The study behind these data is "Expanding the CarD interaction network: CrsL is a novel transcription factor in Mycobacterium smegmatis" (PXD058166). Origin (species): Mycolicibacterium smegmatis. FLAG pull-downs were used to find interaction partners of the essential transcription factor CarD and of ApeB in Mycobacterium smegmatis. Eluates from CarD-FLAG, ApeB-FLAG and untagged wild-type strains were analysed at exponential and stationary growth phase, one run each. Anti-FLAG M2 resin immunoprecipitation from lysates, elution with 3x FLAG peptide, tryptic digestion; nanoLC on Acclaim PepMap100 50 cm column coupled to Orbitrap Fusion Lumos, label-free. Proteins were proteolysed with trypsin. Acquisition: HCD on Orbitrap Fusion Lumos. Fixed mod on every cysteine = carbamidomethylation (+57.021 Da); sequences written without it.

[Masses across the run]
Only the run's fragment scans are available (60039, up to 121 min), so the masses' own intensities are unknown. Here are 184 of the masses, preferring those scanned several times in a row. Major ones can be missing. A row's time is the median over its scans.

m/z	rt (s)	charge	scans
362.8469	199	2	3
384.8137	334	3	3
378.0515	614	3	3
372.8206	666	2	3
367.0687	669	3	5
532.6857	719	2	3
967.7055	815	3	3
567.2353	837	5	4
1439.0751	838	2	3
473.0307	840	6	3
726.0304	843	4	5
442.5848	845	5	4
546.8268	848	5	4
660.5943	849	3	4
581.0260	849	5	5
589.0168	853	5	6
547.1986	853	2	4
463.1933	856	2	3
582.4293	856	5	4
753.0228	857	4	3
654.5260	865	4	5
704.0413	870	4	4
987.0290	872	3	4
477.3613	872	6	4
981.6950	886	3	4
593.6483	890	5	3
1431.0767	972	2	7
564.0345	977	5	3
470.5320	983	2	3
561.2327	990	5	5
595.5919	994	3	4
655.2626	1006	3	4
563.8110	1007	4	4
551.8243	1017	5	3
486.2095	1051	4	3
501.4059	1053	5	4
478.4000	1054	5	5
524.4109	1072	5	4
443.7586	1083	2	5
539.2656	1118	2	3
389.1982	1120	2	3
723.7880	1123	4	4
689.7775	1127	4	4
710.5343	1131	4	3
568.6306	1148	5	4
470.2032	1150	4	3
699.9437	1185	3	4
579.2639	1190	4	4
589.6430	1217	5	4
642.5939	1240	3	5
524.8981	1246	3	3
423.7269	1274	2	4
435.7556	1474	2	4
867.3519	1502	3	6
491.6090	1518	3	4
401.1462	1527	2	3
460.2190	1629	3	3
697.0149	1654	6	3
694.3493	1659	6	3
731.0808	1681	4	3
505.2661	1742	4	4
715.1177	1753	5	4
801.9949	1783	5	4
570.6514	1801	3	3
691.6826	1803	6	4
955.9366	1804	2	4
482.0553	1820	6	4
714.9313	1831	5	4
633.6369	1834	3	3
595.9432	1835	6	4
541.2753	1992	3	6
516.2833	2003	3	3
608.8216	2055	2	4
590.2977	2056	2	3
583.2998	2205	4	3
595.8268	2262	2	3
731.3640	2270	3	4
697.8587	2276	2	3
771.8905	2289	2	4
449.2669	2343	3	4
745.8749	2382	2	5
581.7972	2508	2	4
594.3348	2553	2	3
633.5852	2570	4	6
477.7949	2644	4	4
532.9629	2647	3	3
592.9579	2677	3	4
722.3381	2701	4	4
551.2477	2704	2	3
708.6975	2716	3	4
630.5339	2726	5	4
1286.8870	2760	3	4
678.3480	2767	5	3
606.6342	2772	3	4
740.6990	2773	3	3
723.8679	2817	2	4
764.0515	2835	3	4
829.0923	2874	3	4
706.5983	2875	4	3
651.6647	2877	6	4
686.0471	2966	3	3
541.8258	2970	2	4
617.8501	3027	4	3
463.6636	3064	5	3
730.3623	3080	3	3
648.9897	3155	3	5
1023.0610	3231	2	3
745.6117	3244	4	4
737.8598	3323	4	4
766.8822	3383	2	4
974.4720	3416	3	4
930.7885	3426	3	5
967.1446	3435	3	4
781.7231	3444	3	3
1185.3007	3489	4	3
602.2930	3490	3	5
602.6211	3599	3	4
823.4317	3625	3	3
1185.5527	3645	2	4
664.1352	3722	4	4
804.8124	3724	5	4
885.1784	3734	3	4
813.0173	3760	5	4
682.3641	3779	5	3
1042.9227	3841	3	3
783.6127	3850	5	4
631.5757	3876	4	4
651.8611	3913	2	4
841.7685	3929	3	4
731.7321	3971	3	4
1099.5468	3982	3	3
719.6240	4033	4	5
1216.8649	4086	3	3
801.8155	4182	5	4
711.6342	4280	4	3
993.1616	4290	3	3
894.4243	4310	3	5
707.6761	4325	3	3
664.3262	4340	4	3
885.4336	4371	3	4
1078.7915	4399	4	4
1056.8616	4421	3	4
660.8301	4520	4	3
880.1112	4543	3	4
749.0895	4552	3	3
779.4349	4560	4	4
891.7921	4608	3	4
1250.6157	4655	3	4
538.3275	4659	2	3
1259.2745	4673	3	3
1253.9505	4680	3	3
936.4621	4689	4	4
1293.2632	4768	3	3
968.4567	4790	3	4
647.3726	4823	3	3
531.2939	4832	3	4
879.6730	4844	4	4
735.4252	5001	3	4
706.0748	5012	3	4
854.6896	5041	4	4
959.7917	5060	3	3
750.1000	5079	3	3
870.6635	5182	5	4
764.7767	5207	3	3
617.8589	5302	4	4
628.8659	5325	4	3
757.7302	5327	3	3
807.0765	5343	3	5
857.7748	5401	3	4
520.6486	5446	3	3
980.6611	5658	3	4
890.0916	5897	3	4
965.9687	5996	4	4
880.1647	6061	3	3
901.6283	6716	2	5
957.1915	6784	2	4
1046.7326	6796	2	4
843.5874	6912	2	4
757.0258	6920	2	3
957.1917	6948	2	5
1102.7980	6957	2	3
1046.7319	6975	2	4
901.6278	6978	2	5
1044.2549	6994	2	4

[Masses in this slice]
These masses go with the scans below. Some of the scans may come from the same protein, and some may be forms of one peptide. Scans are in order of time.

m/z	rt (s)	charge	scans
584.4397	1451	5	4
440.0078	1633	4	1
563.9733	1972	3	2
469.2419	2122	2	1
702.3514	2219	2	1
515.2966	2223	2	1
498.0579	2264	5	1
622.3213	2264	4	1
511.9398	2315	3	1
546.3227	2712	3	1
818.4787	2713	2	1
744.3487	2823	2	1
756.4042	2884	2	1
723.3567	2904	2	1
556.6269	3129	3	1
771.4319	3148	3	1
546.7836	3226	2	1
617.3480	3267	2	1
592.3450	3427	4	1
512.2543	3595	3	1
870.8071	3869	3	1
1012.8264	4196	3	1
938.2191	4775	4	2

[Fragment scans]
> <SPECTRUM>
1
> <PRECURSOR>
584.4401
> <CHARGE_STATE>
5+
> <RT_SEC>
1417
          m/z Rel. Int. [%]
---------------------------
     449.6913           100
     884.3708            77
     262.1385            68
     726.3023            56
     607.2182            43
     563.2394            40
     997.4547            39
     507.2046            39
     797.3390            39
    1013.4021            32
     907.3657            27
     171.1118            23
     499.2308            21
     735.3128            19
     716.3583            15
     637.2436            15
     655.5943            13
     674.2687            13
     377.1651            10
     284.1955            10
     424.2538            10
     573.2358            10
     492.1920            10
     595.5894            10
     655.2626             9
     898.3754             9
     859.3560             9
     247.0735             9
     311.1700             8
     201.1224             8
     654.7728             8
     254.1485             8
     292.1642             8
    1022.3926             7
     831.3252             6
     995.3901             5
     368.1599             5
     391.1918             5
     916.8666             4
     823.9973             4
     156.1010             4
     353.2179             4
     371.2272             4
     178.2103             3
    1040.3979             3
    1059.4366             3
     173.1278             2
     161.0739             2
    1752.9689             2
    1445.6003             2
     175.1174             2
Matched peaks: no assignments
Sequence: none found
Some peaks fit a peptide that may have been co-isolated: AVLSAYGDESR/2 at m/z 584.29, with b2 171.11, y1 175.12, b3 284.20, b4 371.23, y3 391.19, y5 563.24, y6 726.30, y7 797.34, y8 884.37, y9 997.45

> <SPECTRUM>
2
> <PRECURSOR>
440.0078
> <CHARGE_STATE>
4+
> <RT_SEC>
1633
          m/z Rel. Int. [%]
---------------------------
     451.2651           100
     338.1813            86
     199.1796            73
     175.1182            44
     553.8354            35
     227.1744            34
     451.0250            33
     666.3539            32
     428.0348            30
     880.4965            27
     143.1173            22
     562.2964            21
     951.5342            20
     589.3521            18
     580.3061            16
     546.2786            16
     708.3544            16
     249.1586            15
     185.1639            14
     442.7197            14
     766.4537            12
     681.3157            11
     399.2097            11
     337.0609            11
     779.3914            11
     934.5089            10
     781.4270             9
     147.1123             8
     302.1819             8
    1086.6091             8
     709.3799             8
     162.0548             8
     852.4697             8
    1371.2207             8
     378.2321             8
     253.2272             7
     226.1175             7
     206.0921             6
Matched peaks:
- y3, 451.27
- y2, 338.18
- a2, 199.18
- y1, 175.12
- b10 2+, 553.84
- b2, 227.17
- y4-H2O, 562.30
- b11 2+, 589.35
- y4, 580.31
Sequence: LIVKRPLDGNAELYR
Probability correct: 90%
Source protein: Esterase LipO (MSMEI_0296, I7FW09)

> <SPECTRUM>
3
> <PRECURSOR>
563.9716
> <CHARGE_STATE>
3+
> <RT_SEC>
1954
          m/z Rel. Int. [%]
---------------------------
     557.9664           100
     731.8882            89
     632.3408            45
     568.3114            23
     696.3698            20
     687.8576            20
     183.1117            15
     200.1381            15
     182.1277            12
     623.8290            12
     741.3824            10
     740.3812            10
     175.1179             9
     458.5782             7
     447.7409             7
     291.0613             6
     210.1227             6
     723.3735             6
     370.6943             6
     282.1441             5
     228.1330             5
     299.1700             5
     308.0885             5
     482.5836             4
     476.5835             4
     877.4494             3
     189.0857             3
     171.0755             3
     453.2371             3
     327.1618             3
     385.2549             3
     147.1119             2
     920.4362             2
Matched peaks:
- p-H2O 3+, 557.97
- y12 2+, 731.89
- y10 2+, 632.34
- y9 2+, 568.31
- y11 2+, 696.37
- y11-NH3 2+, 687.86
- a2, 200.14
- y10-NH3 2+, 623.83
- y1, 175.12
- y7 2+, 447.74
- b2-H2O, 210.12
- y12-NH3 2+, 723.37
- b3-NH3, 282.14
- b2, 228.13
- b3, 299.17
- y7-NH3, 877.45
Sequence: QVAQQLQYAIESRR
Probability correct: 90%
Source protein: LprC protein (MSMEG_5005, A0R269)

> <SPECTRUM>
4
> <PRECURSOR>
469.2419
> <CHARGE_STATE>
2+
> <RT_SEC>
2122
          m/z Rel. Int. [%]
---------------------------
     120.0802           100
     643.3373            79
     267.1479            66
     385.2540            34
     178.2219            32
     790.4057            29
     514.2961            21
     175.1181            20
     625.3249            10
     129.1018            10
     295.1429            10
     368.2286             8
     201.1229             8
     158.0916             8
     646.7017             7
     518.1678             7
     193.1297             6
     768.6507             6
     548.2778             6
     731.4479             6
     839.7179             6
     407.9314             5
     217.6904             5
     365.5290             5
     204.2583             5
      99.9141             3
Matched peaks:
- imm(F), 120.08
- y5, 643.34
- a2, 267.15
- y3, 385.25
- y6, 790.41
- y4, 514.30
- y1, 175.12
- y5-H2O, 625.32
- b2, 295.14
- y3-NH3, 368.23
- y1-NH3, 158.09
Sequence: FFEEPLR
Probability correct: 95%
Source protein: Esterase LipO (MSMEI_0296, I7FW09)

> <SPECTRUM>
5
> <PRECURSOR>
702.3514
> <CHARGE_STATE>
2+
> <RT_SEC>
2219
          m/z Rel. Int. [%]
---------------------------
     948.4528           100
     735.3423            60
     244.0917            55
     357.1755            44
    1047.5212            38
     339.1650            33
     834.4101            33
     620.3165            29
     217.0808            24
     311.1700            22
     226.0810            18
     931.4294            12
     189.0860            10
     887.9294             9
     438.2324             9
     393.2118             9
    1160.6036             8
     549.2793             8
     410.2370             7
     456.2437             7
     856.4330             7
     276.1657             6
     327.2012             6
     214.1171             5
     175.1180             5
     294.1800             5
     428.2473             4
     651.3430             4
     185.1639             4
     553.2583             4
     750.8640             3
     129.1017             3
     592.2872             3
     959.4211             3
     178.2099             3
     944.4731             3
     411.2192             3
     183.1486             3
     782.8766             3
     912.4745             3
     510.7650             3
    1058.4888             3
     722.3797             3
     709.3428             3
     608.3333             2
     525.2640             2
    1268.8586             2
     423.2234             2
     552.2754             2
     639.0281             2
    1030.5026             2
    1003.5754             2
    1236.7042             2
Matched peaks:
- y8, 948.45
- y6, 735.34
- b2, 244.09
- b3, 357.18
- y9, 1047.52
- b3-H2O, 339.17
- y7, 834.41
- y5, 620.32
- b2-H2O, 226.08
- y8-NH3, 931.43
- b4-H2O, 438.23
- y10, 1160.60
- y4, 549.28
- b4, 456.24
- y2, 276.17
- internal-NLV, 327.20
- internal-VN, 214.12
- y1, 175.12
- a4, 428.25
- b6-H2O, 651.34
- b5-NH3, 553.26
- b5-H2O, 552.28
- y9-NH3, 1030.50
Sequence: ENLVNVDACITR
Probability correct: 99%
Source protein: PTS system, glucose-specific IIBC component (MSMEG_2116, A0QU86)

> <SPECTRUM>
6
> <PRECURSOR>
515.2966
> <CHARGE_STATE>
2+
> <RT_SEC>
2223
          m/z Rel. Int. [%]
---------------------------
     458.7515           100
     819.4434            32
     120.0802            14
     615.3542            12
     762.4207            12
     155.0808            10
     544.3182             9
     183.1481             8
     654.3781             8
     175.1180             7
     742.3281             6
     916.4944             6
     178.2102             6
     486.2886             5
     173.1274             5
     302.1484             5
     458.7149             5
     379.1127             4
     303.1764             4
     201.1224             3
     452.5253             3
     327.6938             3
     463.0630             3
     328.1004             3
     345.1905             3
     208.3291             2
Matched peaks:
- y8 2+, 458.75
- y7, 819.44
- imm(F), 120.08
- y5, 615.35
- y6, 762.42
- internal-PG, 155.08
- y4, 544.32
- a2, 183.15
- y1, 175.12
- y8, 916.49
- internal-PGF, 302.15
- y2, 303.18
Sequence: IPGFAQLQR
Probability correct: 99%
Source protein: PTS system, glucose-specific IIBC component (MSMEG_2116, A0QU86)

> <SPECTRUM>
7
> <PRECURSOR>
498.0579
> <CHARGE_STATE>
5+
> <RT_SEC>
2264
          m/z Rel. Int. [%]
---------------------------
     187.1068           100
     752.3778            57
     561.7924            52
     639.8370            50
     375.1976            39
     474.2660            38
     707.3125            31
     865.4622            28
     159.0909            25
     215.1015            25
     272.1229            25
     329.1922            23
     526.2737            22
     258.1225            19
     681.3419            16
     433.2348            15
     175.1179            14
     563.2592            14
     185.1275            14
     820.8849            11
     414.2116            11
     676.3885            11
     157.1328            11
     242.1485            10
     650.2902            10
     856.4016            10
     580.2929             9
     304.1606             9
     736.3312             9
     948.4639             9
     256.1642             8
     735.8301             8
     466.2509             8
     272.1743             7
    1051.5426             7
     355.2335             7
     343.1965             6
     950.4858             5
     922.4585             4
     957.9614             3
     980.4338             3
Matched peaks:
- y3, 375.20
- y4, 474.27
- y1, 175.12
- b2, 185.13
- a2, 157.13
- y2, 304.16
- b18-H2O 2+, 948.46
- b3, 256.16
- b4, 355.23
Sequence: LAAVLPVHTHFDHAMDSAVVAER
Probability correct: 90%
Source protein: Metallo-beta-lactamase superfamily protein (MSMEG_6071, A0R555)

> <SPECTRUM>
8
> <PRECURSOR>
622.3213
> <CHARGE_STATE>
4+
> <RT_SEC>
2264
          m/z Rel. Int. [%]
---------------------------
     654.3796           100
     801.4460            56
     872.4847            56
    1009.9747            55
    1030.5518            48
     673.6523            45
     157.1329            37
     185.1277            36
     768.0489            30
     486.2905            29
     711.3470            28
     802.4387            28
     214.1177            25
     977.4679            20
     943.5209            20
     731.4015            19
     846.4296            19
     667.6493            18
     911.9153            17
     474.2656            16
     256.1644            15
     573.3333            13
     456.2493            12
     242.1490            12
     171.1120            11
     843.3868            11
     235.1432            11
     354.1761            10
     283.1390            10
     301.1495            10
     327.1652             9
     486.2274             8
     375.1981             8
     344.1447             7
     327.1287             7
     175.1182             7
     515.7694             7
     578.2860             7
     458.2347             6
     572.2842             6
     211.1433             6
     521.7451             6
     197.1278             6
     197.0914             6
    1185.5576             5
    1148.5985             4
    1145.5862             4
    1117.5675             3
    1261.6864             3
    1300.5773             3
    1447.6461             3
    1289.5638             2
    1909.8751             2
The same neutral mass as scan 7, at another charge and at about the same time. Shared peaks include that scan's b2, b3, y1, y3 and y4.
Matched peaks:
- y18 2+, 1009.97
- y18 3+, 673.65
- a2, 157.13
- b2, 185.13
- y21 3+, 768.05
- y19 3+, 711.35
- y9, 977.47
- y7, 731.40
- y8, 846.43
- y16 2+, 911.92
- y4, 474.27
- b3, 256.16
- y5, 573.33
- internal-AAV, 242.15
- internal-AV, 171.11
- y15 2+, 843.39
- y3, 375.20
- y1, 175.12
- internal-LP, 211.14
- internal-PV, 197.13
- y11, 1185.56
- y13, 1447.65
Sequence: LAAVLPVHTHFDHAMDSAVVAER
Probability correct: 99%
Source protein: Metallo-beta-lactamase superfamily protein (MSMEG_6071, A0R555)

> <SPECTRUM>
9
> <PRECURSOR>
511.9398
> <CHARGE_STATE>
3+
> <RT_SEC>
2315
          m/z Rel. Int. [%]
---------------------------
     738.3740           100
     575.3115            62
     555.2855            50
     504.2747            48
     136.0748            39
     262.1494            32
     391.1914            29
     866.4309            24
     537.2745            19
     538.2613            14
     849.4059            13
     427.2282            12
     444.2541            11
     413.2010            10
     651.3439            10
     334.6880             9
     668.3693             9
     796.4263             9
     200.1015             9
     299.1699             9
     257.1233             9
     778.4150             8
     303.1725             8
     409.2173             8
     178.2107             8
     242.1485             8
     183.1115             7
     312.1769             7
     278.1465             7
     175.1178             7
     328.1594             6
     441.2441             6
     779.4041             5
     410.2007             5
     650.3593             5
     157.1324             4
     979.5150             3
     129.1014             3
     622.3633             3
Matched peaks:
- y6, 738.37
- y5, 575.31
- b5, 555.29
- y4, 504.27
- imm(Y), 136.07
- y2, 262.15
- y3, 391.19
- y7, 866.43
- b5-H2O, 537.27
- b5-NH3, 538.26
- y7-NH3, 849.41
- b4, 427.23
- b6-NH3, 651.34
- b6, 668.37
- b7, 796.43
- internal-AQ, 200.10
- b3, 299.17
- internal-QQ, 257.12
- b7-H2O, 778.42
- b4-H2O, 409.22
- internal-QL, 242.15
- y1, 175.12
- internal-AQQ, 328.16
- internal-AQQL, 441.24
- b7-NH3, 779.40
- b4-NH3, 410.20
- b6-H2O, 650.36
- y8, 979.52
Sequence: QVAQQLQYAIESR
Probability correct: 99%
Source protein: LprC protein (MSMEG_5005, A0R269)

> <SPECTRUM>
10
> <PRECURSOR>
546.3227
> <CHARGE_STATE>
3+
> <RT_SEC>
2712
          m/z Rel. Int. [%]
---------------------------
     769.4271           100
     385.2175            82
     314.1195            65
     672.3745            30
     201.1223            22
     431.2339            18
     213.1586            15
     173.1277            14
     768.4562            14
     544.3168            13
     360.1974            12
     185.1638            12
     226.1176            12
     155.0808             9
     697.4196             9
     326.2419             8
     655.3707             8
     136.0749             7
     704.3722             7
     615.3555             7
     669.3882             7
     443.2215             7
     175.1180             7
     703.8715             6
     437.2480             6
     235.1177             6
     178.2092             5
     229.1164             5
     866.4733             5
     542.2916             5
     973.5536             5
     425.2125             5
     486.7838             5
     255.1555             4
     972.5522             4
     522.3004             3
Matched peaks:
- y8, 769.43
- y8 2+, 385.22
- y7, 672.37
- y4, 431.23
- b2, 213.16
- b9, 768.46
- y5, 544.32
- y3, 360.20
- a2, 185.16
- internal-PGA, 226.12
- internal-PG, 155.08
- b8, 697.42
- b3, 326.24
- y6, 615.36
- y1, 175.12
Sequence: VLIVGSAGAVPGALAGQR as its M+1 isotope
Probability correct: 99%
Source protein: Metallo-beta-lactamase superfamily protein (MSMEG_6071, A0R555)

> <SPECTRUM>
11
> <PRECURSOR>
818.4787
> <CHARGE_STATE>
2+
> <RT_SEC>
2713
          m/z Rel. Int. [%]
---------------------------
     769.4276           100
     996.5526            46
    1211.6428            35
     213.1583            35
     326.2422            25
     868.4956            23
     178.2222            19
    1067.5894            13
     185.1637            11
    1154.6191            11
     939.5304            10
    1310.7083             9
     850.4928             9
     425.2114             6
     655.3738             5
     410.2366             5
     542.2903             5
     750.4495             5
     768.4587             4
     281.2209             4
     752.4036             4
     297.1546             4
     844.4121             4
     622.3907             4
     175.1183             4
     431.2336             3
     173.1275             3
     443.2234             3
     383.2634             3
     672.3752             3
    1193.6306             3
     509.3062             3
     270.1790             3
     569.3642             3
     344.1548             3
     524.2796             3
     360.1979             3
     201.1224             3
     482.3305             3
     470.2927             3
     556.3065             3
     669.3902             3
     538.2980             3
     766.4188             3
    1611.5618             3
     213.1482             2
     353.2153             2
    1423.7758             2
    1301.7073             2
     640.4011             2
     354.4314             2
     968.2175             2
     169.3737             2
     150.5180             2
Matched peaks:
- y8, 769.43
- y11, 996.55
- y14, 1211.64
- b2, 213.16
- b3, 326.24
- y9, 868.50
- y12, 1067.59
- a2, 185.16
- y13, 1154.62
- y10, 939.53
- y15, 1310.71
- internal-PGALA, 410.24
- b9-H2O, 750.45
- b9, 768.46
- y8-NH3, 752.40
- b7-H2O, 622.39
- y1, 175.12
- y4, 431.23
- internal-LIVG, 383.26
- y7, 672.38
- y14-H2O, 1193.63
- internal-IVG, 270.18
- b6, 569.36
- y3, 360.20
- b5, 482.33
- b7, 640.40
Sequence: VLIVGSAGAVPGALAGQR
Probability correct: 99%
Source protein: Metallo-beta-lactamase superfamily protein (MSMEG_6071, A0R555)

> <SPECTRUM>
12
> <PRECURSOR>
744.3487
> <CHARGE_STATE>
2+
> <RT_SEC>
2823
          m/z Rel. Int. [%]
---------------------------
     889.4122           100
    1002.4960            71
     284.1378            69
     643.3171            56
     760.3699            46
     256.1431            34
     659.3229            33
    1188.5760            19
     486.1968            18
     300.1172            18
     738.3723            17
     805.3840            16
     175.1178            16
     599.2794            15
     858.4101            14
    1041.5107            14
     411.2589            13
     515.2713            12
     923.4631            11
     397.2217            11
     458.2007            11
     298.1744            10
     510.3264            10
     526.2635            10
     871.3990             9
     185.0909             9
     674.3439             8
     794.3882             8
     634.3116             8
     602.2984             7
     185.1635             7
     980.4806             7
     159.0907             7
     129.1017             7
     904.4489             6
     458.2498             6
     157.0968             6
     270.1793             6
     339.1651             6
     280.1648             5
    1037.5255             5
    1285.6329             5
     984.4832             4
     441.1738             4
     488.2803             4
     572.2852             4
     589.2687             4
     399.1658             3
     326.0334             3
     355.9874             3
Matched peaks:
- y8, 889.41
- y9, 1002.50
- internal-PW, 284.14
- y11 2+, 643.32
- y7, 760.37
- internal-PW-CO, 256.14
- y6, 659.32
- y10, 1188.58
- b4, 486.20
- b3, 300.12
- y1, 175.12
- b5, 599.28
- y4, 515.27
- internal-PWI, 397.22
- a4, 458.20
- internal-PWIE, 526.26
- y8-H2O, 871.40
- y11-H2O 2+, 634.31
- y5, 602.30
- imm(W), 159.09
- y3, 458.25
- y11, 1285.63
- y9-H2O, 984.48
- internal-DPW, 399.17
Sequence: SDPWIETGSGPWR
Probability correct: 99%
Source protein: Metallo-beta-lactamase superfamily protein (MSMEG_6071, A0R555)
Further peaks fit a co-eluting peptide: SPILVGGQM(ox)LNLQEPSHLHVMGEVVDR/4 at m/z 743.63, with b2 185.09, b3 298.17, b4 411.26, y4 488.28, b5 510.33, y6 674.34, y7 805.38, y8 904.45, y9 1041.51

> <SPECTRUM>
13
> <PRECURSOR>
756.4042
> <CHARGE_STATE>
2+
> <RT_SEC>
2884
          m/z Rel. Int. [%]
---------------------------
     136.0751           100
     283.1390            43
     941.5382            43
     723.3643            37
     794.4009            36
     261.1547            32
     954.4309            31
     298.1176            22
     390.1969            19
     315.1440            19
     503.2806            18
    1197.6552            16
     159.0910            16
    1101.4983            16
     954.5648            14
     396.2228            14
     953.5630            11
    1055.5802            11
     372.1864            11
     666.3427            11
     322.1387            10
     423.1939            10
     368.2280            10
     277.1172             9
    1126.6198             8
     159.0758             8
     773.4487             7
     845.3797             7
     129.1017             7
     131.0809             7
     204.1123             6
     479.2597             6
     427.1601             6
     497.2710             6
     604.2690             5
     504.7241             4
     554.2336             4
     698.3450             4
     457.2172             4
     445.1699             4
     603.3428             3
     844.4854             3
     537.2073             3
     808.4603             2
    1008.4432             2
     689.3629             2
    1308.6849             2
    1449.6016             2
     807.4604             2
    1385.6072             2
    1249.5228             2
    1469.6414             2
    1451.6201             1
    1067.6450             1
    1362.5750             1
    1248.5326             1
Matched peaks:
- internal-ANP, 283.14
- y9, 941.54
- b2-NH3, 298.12
- b2, 315.14
- y12, 1197.66
- imm(W), 159.09
- y10, 1055.58
- y11, 1126.62
- y7, 773.45
- b5-NH3, 554.23
- b4, 457.22
- y5, 603.34
- y8, 844.49
- y13-NH3, 1308.68
Sequence: WQAANPAGLVDITR
Probability correct: 99%
Source protein: LprC protein (MSMEG_5005, A0R269)
Further peaks fit a co-eluting peptide: SAYPGQITSNM(ox)FCAGYLEGGK/3 at m/z 756.34, with b2 159.08, y3 261.15, b3 322.14, y4 390.20, y5 503.28, b6 604.27, y6 666.34, y7 723.36, y8 794.40, y9 954.43, y10 1101.50, y11 1248.53, y12 1362.58, y13 1449.60

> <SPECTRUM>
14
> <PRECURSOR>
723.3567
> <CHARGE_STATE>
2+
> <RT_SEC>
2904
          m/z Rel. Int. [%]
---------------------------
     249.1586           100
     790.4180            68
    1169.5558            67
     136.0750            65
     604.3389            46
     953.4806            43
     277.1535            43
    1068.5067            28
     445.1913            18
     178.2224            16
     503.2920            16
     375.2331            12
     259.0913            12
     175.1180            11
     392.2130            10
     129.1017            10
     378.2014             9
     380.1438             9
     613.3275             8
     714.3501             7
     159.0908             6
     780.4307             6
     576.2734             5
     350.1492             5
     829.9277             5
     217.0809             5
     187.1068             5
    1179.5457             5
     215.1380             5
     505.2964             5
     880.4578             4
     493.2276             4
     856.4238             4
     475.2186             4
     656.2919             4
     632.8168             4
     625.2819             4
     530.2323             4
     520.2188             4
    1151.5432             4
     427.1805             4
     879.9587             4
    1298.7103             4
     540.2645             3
Matched peaks:
- a2, 249.16
- y6, 790.42
- y9, 1169.56
- imm(Y), 136.08
- y5, 604.34
- y7, 953.48
- b2, 277.15
- y8, 1068.51
- y4, 503.29
- y3, 375.23
- y1, 175.12
- b3, 378.20
- internal-TDY, 380.14
- p-H2O 2+, 714.35
- imm(W), 159.09
- y9-H2O 2+, 576.27
- internal-YW, 350.15
- internal-TD, 217.08
- internal-LT, 215.14
- b4, 493.23
- b4-H2O, 475.22
- b5, 656.29
- y10-H2O 2+, 632.82
- y9-H2O, 1151.54
Sequence: YLTDYWTQTVR
Probability correct: 99%
Source protein: Metallo-beta-lactamase superfamily protein (MSMEG_6071, A0R555)

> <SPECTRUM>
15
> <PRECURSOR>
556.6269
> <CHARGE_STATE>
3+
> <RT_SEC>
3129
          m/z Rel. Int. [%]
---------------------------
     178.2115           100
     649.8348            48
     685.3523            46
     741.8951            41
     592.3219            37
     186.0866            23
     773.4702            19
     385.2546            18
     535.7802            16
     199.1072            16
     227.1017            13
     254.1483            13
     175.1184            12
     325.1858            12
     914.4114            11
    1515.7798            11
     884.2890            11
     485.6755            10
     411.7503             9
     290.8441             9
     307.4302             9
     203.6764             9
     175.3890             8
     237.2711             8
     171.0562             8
Matched peaks:
- y10 2+, 649.83
- y11 2+, 685.35
- y12 2+, 741.90
- y9 2+, 592.32
- b2, 186.09
- y3, 385.25
- y8 2+, 535.78
- y1, 175.12
Sequence: ANLADIWMRPDLPR
Probability correct: 99%
Source protein: Esterase LipO (MSMEI_0296, I7FW09)

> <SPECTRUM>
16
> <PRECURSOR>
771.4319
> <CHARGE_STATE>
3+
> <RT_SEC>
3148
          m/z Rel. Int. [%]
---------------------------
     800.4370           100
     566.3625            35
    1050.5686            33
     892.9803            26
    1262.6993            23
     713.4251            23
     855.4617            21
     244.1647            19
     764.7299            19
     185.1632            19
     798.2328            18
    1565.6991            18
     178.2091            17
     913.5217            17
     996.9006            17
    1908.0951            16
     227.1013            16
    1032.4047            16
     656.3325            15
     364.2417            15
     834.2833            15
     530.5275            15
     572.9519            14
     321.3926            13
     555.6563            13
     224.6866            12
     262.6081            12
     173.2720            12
Matched peaks:
- y6, 800.44
- y8, 1050.57
- y16 2+, 892.98
- b13, 1262.70
- a2, 185.16
- y7, 913.52
Sequence: VLTTLAAHDGVALHLPTLWQR
Probability correct: 60%
Other contenders: other [40%]
Source protein: Metallo-beta-lactamase superfamily protein (MSMEG_6071, A0R555), if the peptide is right

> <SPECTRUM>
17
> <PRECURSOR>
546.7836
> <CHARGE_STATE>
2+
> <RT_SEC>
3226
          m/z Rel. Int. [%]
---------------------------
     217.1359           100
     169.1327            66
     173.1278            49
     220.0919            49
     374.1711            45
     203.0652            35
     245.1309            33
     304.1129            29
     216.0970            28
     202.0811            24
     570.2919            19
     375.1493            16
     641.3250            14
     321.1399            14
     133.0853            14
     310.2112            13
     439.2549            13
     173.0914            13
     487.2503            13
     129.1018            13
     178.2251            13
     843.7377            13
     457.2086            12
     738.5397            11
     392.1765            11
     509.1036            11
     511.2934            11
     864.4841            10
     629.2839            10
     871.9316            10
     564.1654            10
Matched peaks:
- a2, 217.14
- y2, 220.09
- b3, 374.17
- y2-NH3, 203.07
- b2, 245.13
- y3-NH3, 304.11
- internal-TN, 216.10
- y2-H2O, 202.08
- b5-H2O, 570.29
- y4-NH3, 375.15
- y3, 321.14
- internal-AT, 173.09
- b4, 487.25
- y4, 392.18
Sequence: LMELTLATNS
Probability correct: 99%
Source protein: LprC protein (MSMEG_5005, A0R269)

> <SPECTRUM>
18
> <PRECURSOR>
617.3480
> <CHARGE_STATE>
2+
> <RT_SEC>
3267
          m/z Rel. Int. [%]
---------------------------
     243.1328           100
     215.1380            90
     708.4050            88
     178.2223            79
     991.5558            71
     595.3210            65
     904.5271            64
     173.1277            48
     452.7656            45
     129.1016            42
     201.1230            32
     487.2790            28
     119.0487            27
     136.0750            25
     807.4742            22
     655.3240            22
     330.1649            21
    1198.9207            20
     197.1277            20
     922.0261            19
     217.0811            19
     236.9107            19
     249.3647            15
Matched peaks:
- b2, 243.13
- a2, 215.14
- y6, 708.41
- y9, 991.56
- y5, 595.32
- y8, 904.53
- y8 2+, 452.77
- y1-H2O, 129.10
- y9-H2O 2+, 487.28
- y7, 807.47
- b3, 330.16
- internal-PV, 197.13
- internal-ES, 217.08
Sequence: IESPVIGPFFK
Probability correct: 99%
Source protein: PTS system, glucose-specific IIBC component (MSMEG_2116, A0QU86)

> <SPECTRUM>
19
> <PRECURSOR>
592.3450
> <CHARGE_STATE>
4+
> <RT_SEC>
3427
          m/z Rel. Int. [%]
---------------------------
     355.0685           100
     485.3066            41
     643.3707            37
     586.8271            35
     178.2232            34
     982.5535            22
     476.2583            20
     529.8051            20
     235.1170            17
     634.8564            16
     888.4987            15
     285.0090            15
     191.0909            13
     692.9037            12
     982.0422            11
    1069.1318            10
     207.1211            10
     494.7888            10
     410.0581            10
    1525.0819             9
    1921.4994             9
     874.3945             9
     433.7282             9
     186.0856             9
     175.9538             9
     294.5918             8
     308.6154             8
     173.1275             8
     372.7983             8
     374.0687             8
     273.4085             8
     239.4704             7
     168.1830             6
Matched peaks:
- y12 2+, 643.37
- y11 2+, 586.83
- b10, 982.55
- y4, 476.26
- y10 2+, 529.81
- y12-NH3 2+, 634.86
- y8, 888.50
- y13 2+, 692.90
Sequence: AKPLLTASAEVLNAVNAVKPFGR
Probability correct: 90%
Source protein: Esterase LipO (MSMEI_0296, I7FW09)

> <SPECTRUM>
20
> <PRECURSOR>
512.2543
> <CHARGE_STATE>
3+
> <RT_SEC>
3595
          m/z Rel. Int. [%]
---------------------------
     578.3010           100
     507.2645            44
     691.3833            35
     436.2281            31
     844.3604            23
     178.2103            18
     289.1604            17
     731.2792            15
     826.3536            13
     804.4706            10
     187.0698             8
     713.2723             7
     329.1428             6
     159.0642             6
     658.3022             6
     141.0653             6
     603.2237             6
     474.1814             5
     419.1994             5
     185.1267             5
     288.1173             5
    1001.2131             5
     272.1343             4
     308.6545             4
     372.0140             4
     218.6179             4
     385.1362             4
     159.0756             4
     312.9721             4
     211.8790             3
Matched peaks:
- y6, 578.30
- y5, 507.26
- y7, 691.38
- y4, 436.23
- b8, 844.36
- y3, 289.16
- b7, 731.28
- b8-H2O, 826.35
- y8, 804.47
- b2, 187.07
- b7-H2O, 713.27
- internal-AEQ, 329.14
- b6, 603.22
- b5, 474.18
- y4-NH3, 419.20
- internal-IA, 185.13
- internal-SEA, 288.12
- y3-NH3, 272.13
- y4 2+, 218.62
- b4-H2O, 385.14
- a2, 159.08
Sequence: ADSEAEQLIAAFGGR
Probability correct: 99%
Source protein: PTS system, glucose-specific IIBC component (MSMEG_2116, A0QU86)

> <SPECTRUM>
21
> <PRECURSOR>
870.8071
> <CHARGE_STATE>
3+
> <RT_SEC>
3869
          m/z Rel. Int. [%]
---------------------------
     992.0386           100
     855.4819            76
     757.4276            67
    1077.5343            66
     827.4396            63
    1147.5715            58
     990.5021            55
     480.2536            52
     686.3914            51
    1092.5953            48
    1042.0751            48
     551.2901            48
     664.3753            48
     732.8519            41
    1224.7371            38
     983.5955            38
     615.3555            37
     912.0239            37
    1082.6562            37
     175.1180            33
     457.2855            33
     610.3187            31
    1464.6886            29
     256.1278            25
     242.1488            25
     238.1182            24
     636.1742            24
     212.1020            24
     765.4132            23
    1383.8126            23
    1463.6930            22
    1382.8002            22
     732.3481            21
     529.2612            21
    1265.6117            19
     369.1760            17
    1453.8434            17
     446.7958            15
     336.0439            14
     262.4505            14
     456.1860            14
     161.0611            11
Matched peaks:
- y21 2+, 992.04
- y19 2+, 855.48
- y8, 757.43
- y7, 686.39
- y13, 1224.74
- y10, 983.60
- y6, 615.36
- y20 2+, 912.02
- y11, 1082.66
- y1, 175.12
- y4, 457.29
- b6-H2O, 610.32
- internal-GTP, 256.13
- internal-IQ, 242.15
- internal-GTP-H2O, 238.12
- y15 isotope, 1383.81
- y15, 1382.80
- b5, 529.26
- y16, 1453.84
Sequence: ADIQTVCLGQAASAAAVLLAAGTPGKR
Probability correct: 99%
Source protein: ATP-dependent Clp protease proteolytic subunit (clpP, I7GDX1)
Further peaks fit a co-eluting peptide: KPTVAWAETYPGTMSYYLASAFR/3 at m/z 870.76, with y4 480.25, y5 551.29, y6 664.38, y7 827.44, y8 990.50, y9 1077.53, b10 1147.57, y13 1463.69

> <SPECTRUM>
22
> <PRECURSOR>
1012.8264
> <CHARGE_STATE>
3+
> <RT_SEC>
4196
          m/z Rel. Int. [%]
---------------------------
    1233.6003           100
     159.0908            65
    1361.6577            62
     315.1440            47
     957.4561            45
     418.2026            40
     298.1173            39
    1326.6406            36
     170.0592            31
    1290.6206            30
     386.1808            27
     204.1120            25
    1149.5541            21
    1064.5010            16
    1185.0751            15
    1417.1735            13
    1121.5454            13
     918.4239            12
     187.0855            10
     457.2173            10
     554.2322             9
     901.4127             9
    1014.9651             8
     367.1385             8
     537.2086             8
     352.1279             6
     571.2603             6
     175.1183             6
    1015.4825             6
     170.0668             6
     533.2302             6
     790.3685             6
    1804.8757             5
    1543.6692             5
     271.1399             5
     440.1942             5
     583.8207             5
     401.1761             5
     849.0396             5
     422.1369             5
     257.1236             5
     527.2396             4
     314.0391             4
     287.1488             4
Matched peaks:
- y21 2+, 1233.60
- imm(W), 159.09
- y24 2+, 1361.66
- b2, 315.14
- y15 2+, 957.46
- y3, 418.20
- b2-NH3, 298.12
- y22 2+, 1290.62
- b3, 386.18
- y19 2+, 1149.55
- y17 2+, 1064.50
- y20 2+, 1185.08
- y25-NH3 2+, 1417.17
- y8, 918.42
- b4, 457.22
- b5-NH3, 554.23
- y16 2+, 1014.97
- b5, 571.26
- y1, 175.12
- y4, 533.23
- y7, 790.37
- y12, 1543.67
- internal-QAA, 271.14
- b4-NH3, 440.19
- y3-NH3, 401.18
- internal-AAN, 257.12
- a2, 287.15
Sequence: WQAANPAGLVDITRFWYEQGSLDNER
Probability correct: 99%
Source protein: LprC protein (MSMEG_5005, A0R269)

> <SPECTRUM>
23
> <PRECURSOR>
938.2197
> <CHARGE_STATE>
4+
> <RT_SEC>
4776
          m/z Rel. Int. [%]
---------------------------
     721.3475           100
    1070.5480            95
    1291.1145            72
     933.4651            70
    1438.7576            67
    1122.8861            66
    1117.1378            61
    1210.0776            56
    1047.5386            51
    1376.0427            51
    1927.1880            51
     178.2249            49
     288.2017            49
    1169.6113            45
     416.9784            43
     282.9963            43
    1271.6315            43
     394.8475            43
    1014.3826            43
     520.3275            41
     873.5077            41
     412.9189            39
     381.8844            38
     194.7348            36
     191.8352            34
Matched peaks: no assignments
Sequence: no reliable match

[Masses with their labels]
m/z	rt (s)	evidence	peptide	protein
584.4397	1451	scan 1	unknown	-
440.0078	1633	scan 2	LIVKRPLDGNAELYR	Esterase LipO (I7FW09)
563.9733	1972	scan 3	QVAQQLQYAIESRR	LprC protein (A0R269)
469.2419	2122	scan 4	FFEEPLR	Esterase LipO (I7FW09)
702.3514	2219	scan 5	ENLVNVDACITR	PTS system, glucose-specific IIBC component (A0QU86)
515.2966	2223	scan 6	IPGFAQLQR	PTS system, glucose-specific IIBC component (A0QU86)
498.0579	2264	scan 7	LAAVLPVHTHFDHAMDSAVVAER	Metallo-beta-lactamase superfamily protein (A0R555)
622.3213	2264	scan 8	LAAVLPVHTHFDHAMDSAVVAER	Metallo-beta-lactamase superfamily protein (A0R555)
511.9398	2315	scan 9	QVAQQLQYAIESR	LprC protein (A0R269)
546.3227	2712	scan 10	VLIVGSAGAVPGALAGQR as its M+1 isotope	Metallo-beta-lactamase superfamily protein (A0R555)
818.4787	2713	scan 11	VLIVGSAGAVPGALAGQR	Metallo-beta-lactamase superfamily protein (A0R555)
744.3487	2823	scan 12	SDPWIETGSGPWR	Metallo-beta-lactamase superfamily protein (A0R555)
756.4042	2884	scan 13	WQAANPAGLVDITR	LprC protein (A0R269)
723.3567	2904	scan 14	YLTDYWTQTVR	Metallo-beta-lactamase superfamily protein (A0R555)
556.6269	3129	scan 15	ANLADIWMRPDLPR	Esterase LipO (I7FW09)
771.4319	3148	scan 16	VLTTLAAHDGVALHLPTLWQR (uncertain)	Metallo-beta-lactamase superfamily protein (A0R555), if the peptide is right
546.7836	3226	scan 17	LMELTLATNS	LprC protein (A0R269)
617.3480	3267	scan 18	IESPVIGPFFK	PTS system, glucose-specific IIBC component (A0QU86)
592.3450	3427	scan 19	AKPLLTASAEVLNAVNAVKPFGR	Esterase LipO (I7FW09)
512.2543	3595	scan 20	ADSEAEQLIAAFGGR	PTS system, glucose-specific IIBC component (A0QU86)
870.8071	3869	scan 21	ADIQTVCLGQAASAAAVLLAAGTPGKR	clpP
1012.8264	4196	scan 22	WQAANPAGLVDITRFWYEQGSLDNER	LprC protein (A0R269)
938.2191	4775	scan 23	unknown	-

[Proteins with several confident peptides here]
- Scans 2, 4, 15 and 19: 4 peptides of Esterase LipO (MSMEI_0296, I7FW09). These scans cover residues 2-24, 95-101, 142-155 and 299-313 of its 403 residues.
- Scans 3, 9, 13, 17 and 22: 5 peptides of LprC protein (MSMEG_5005, A0R269). These scans cover residues 90-129 and 177-186 of its 186 residues.
- Scans 5, 6, 18 and 20: 4 peptides of PTS system, glucose-specific IIBC component (MSMEG_2116, A0QU86). These scans cover residues 18-26, 56-66 and 451-477 of its 527 residues.
- Scans 7, 8, 10, 11, 12 and 14: 4 peptides of Metallo-beta-lactamase superfamily protein (MSMEG_6071, A0R555). These scans cover residues 85-107, 197-214, 232-242 and 302-314 of its 314 residues. Scan 16 may belong here too.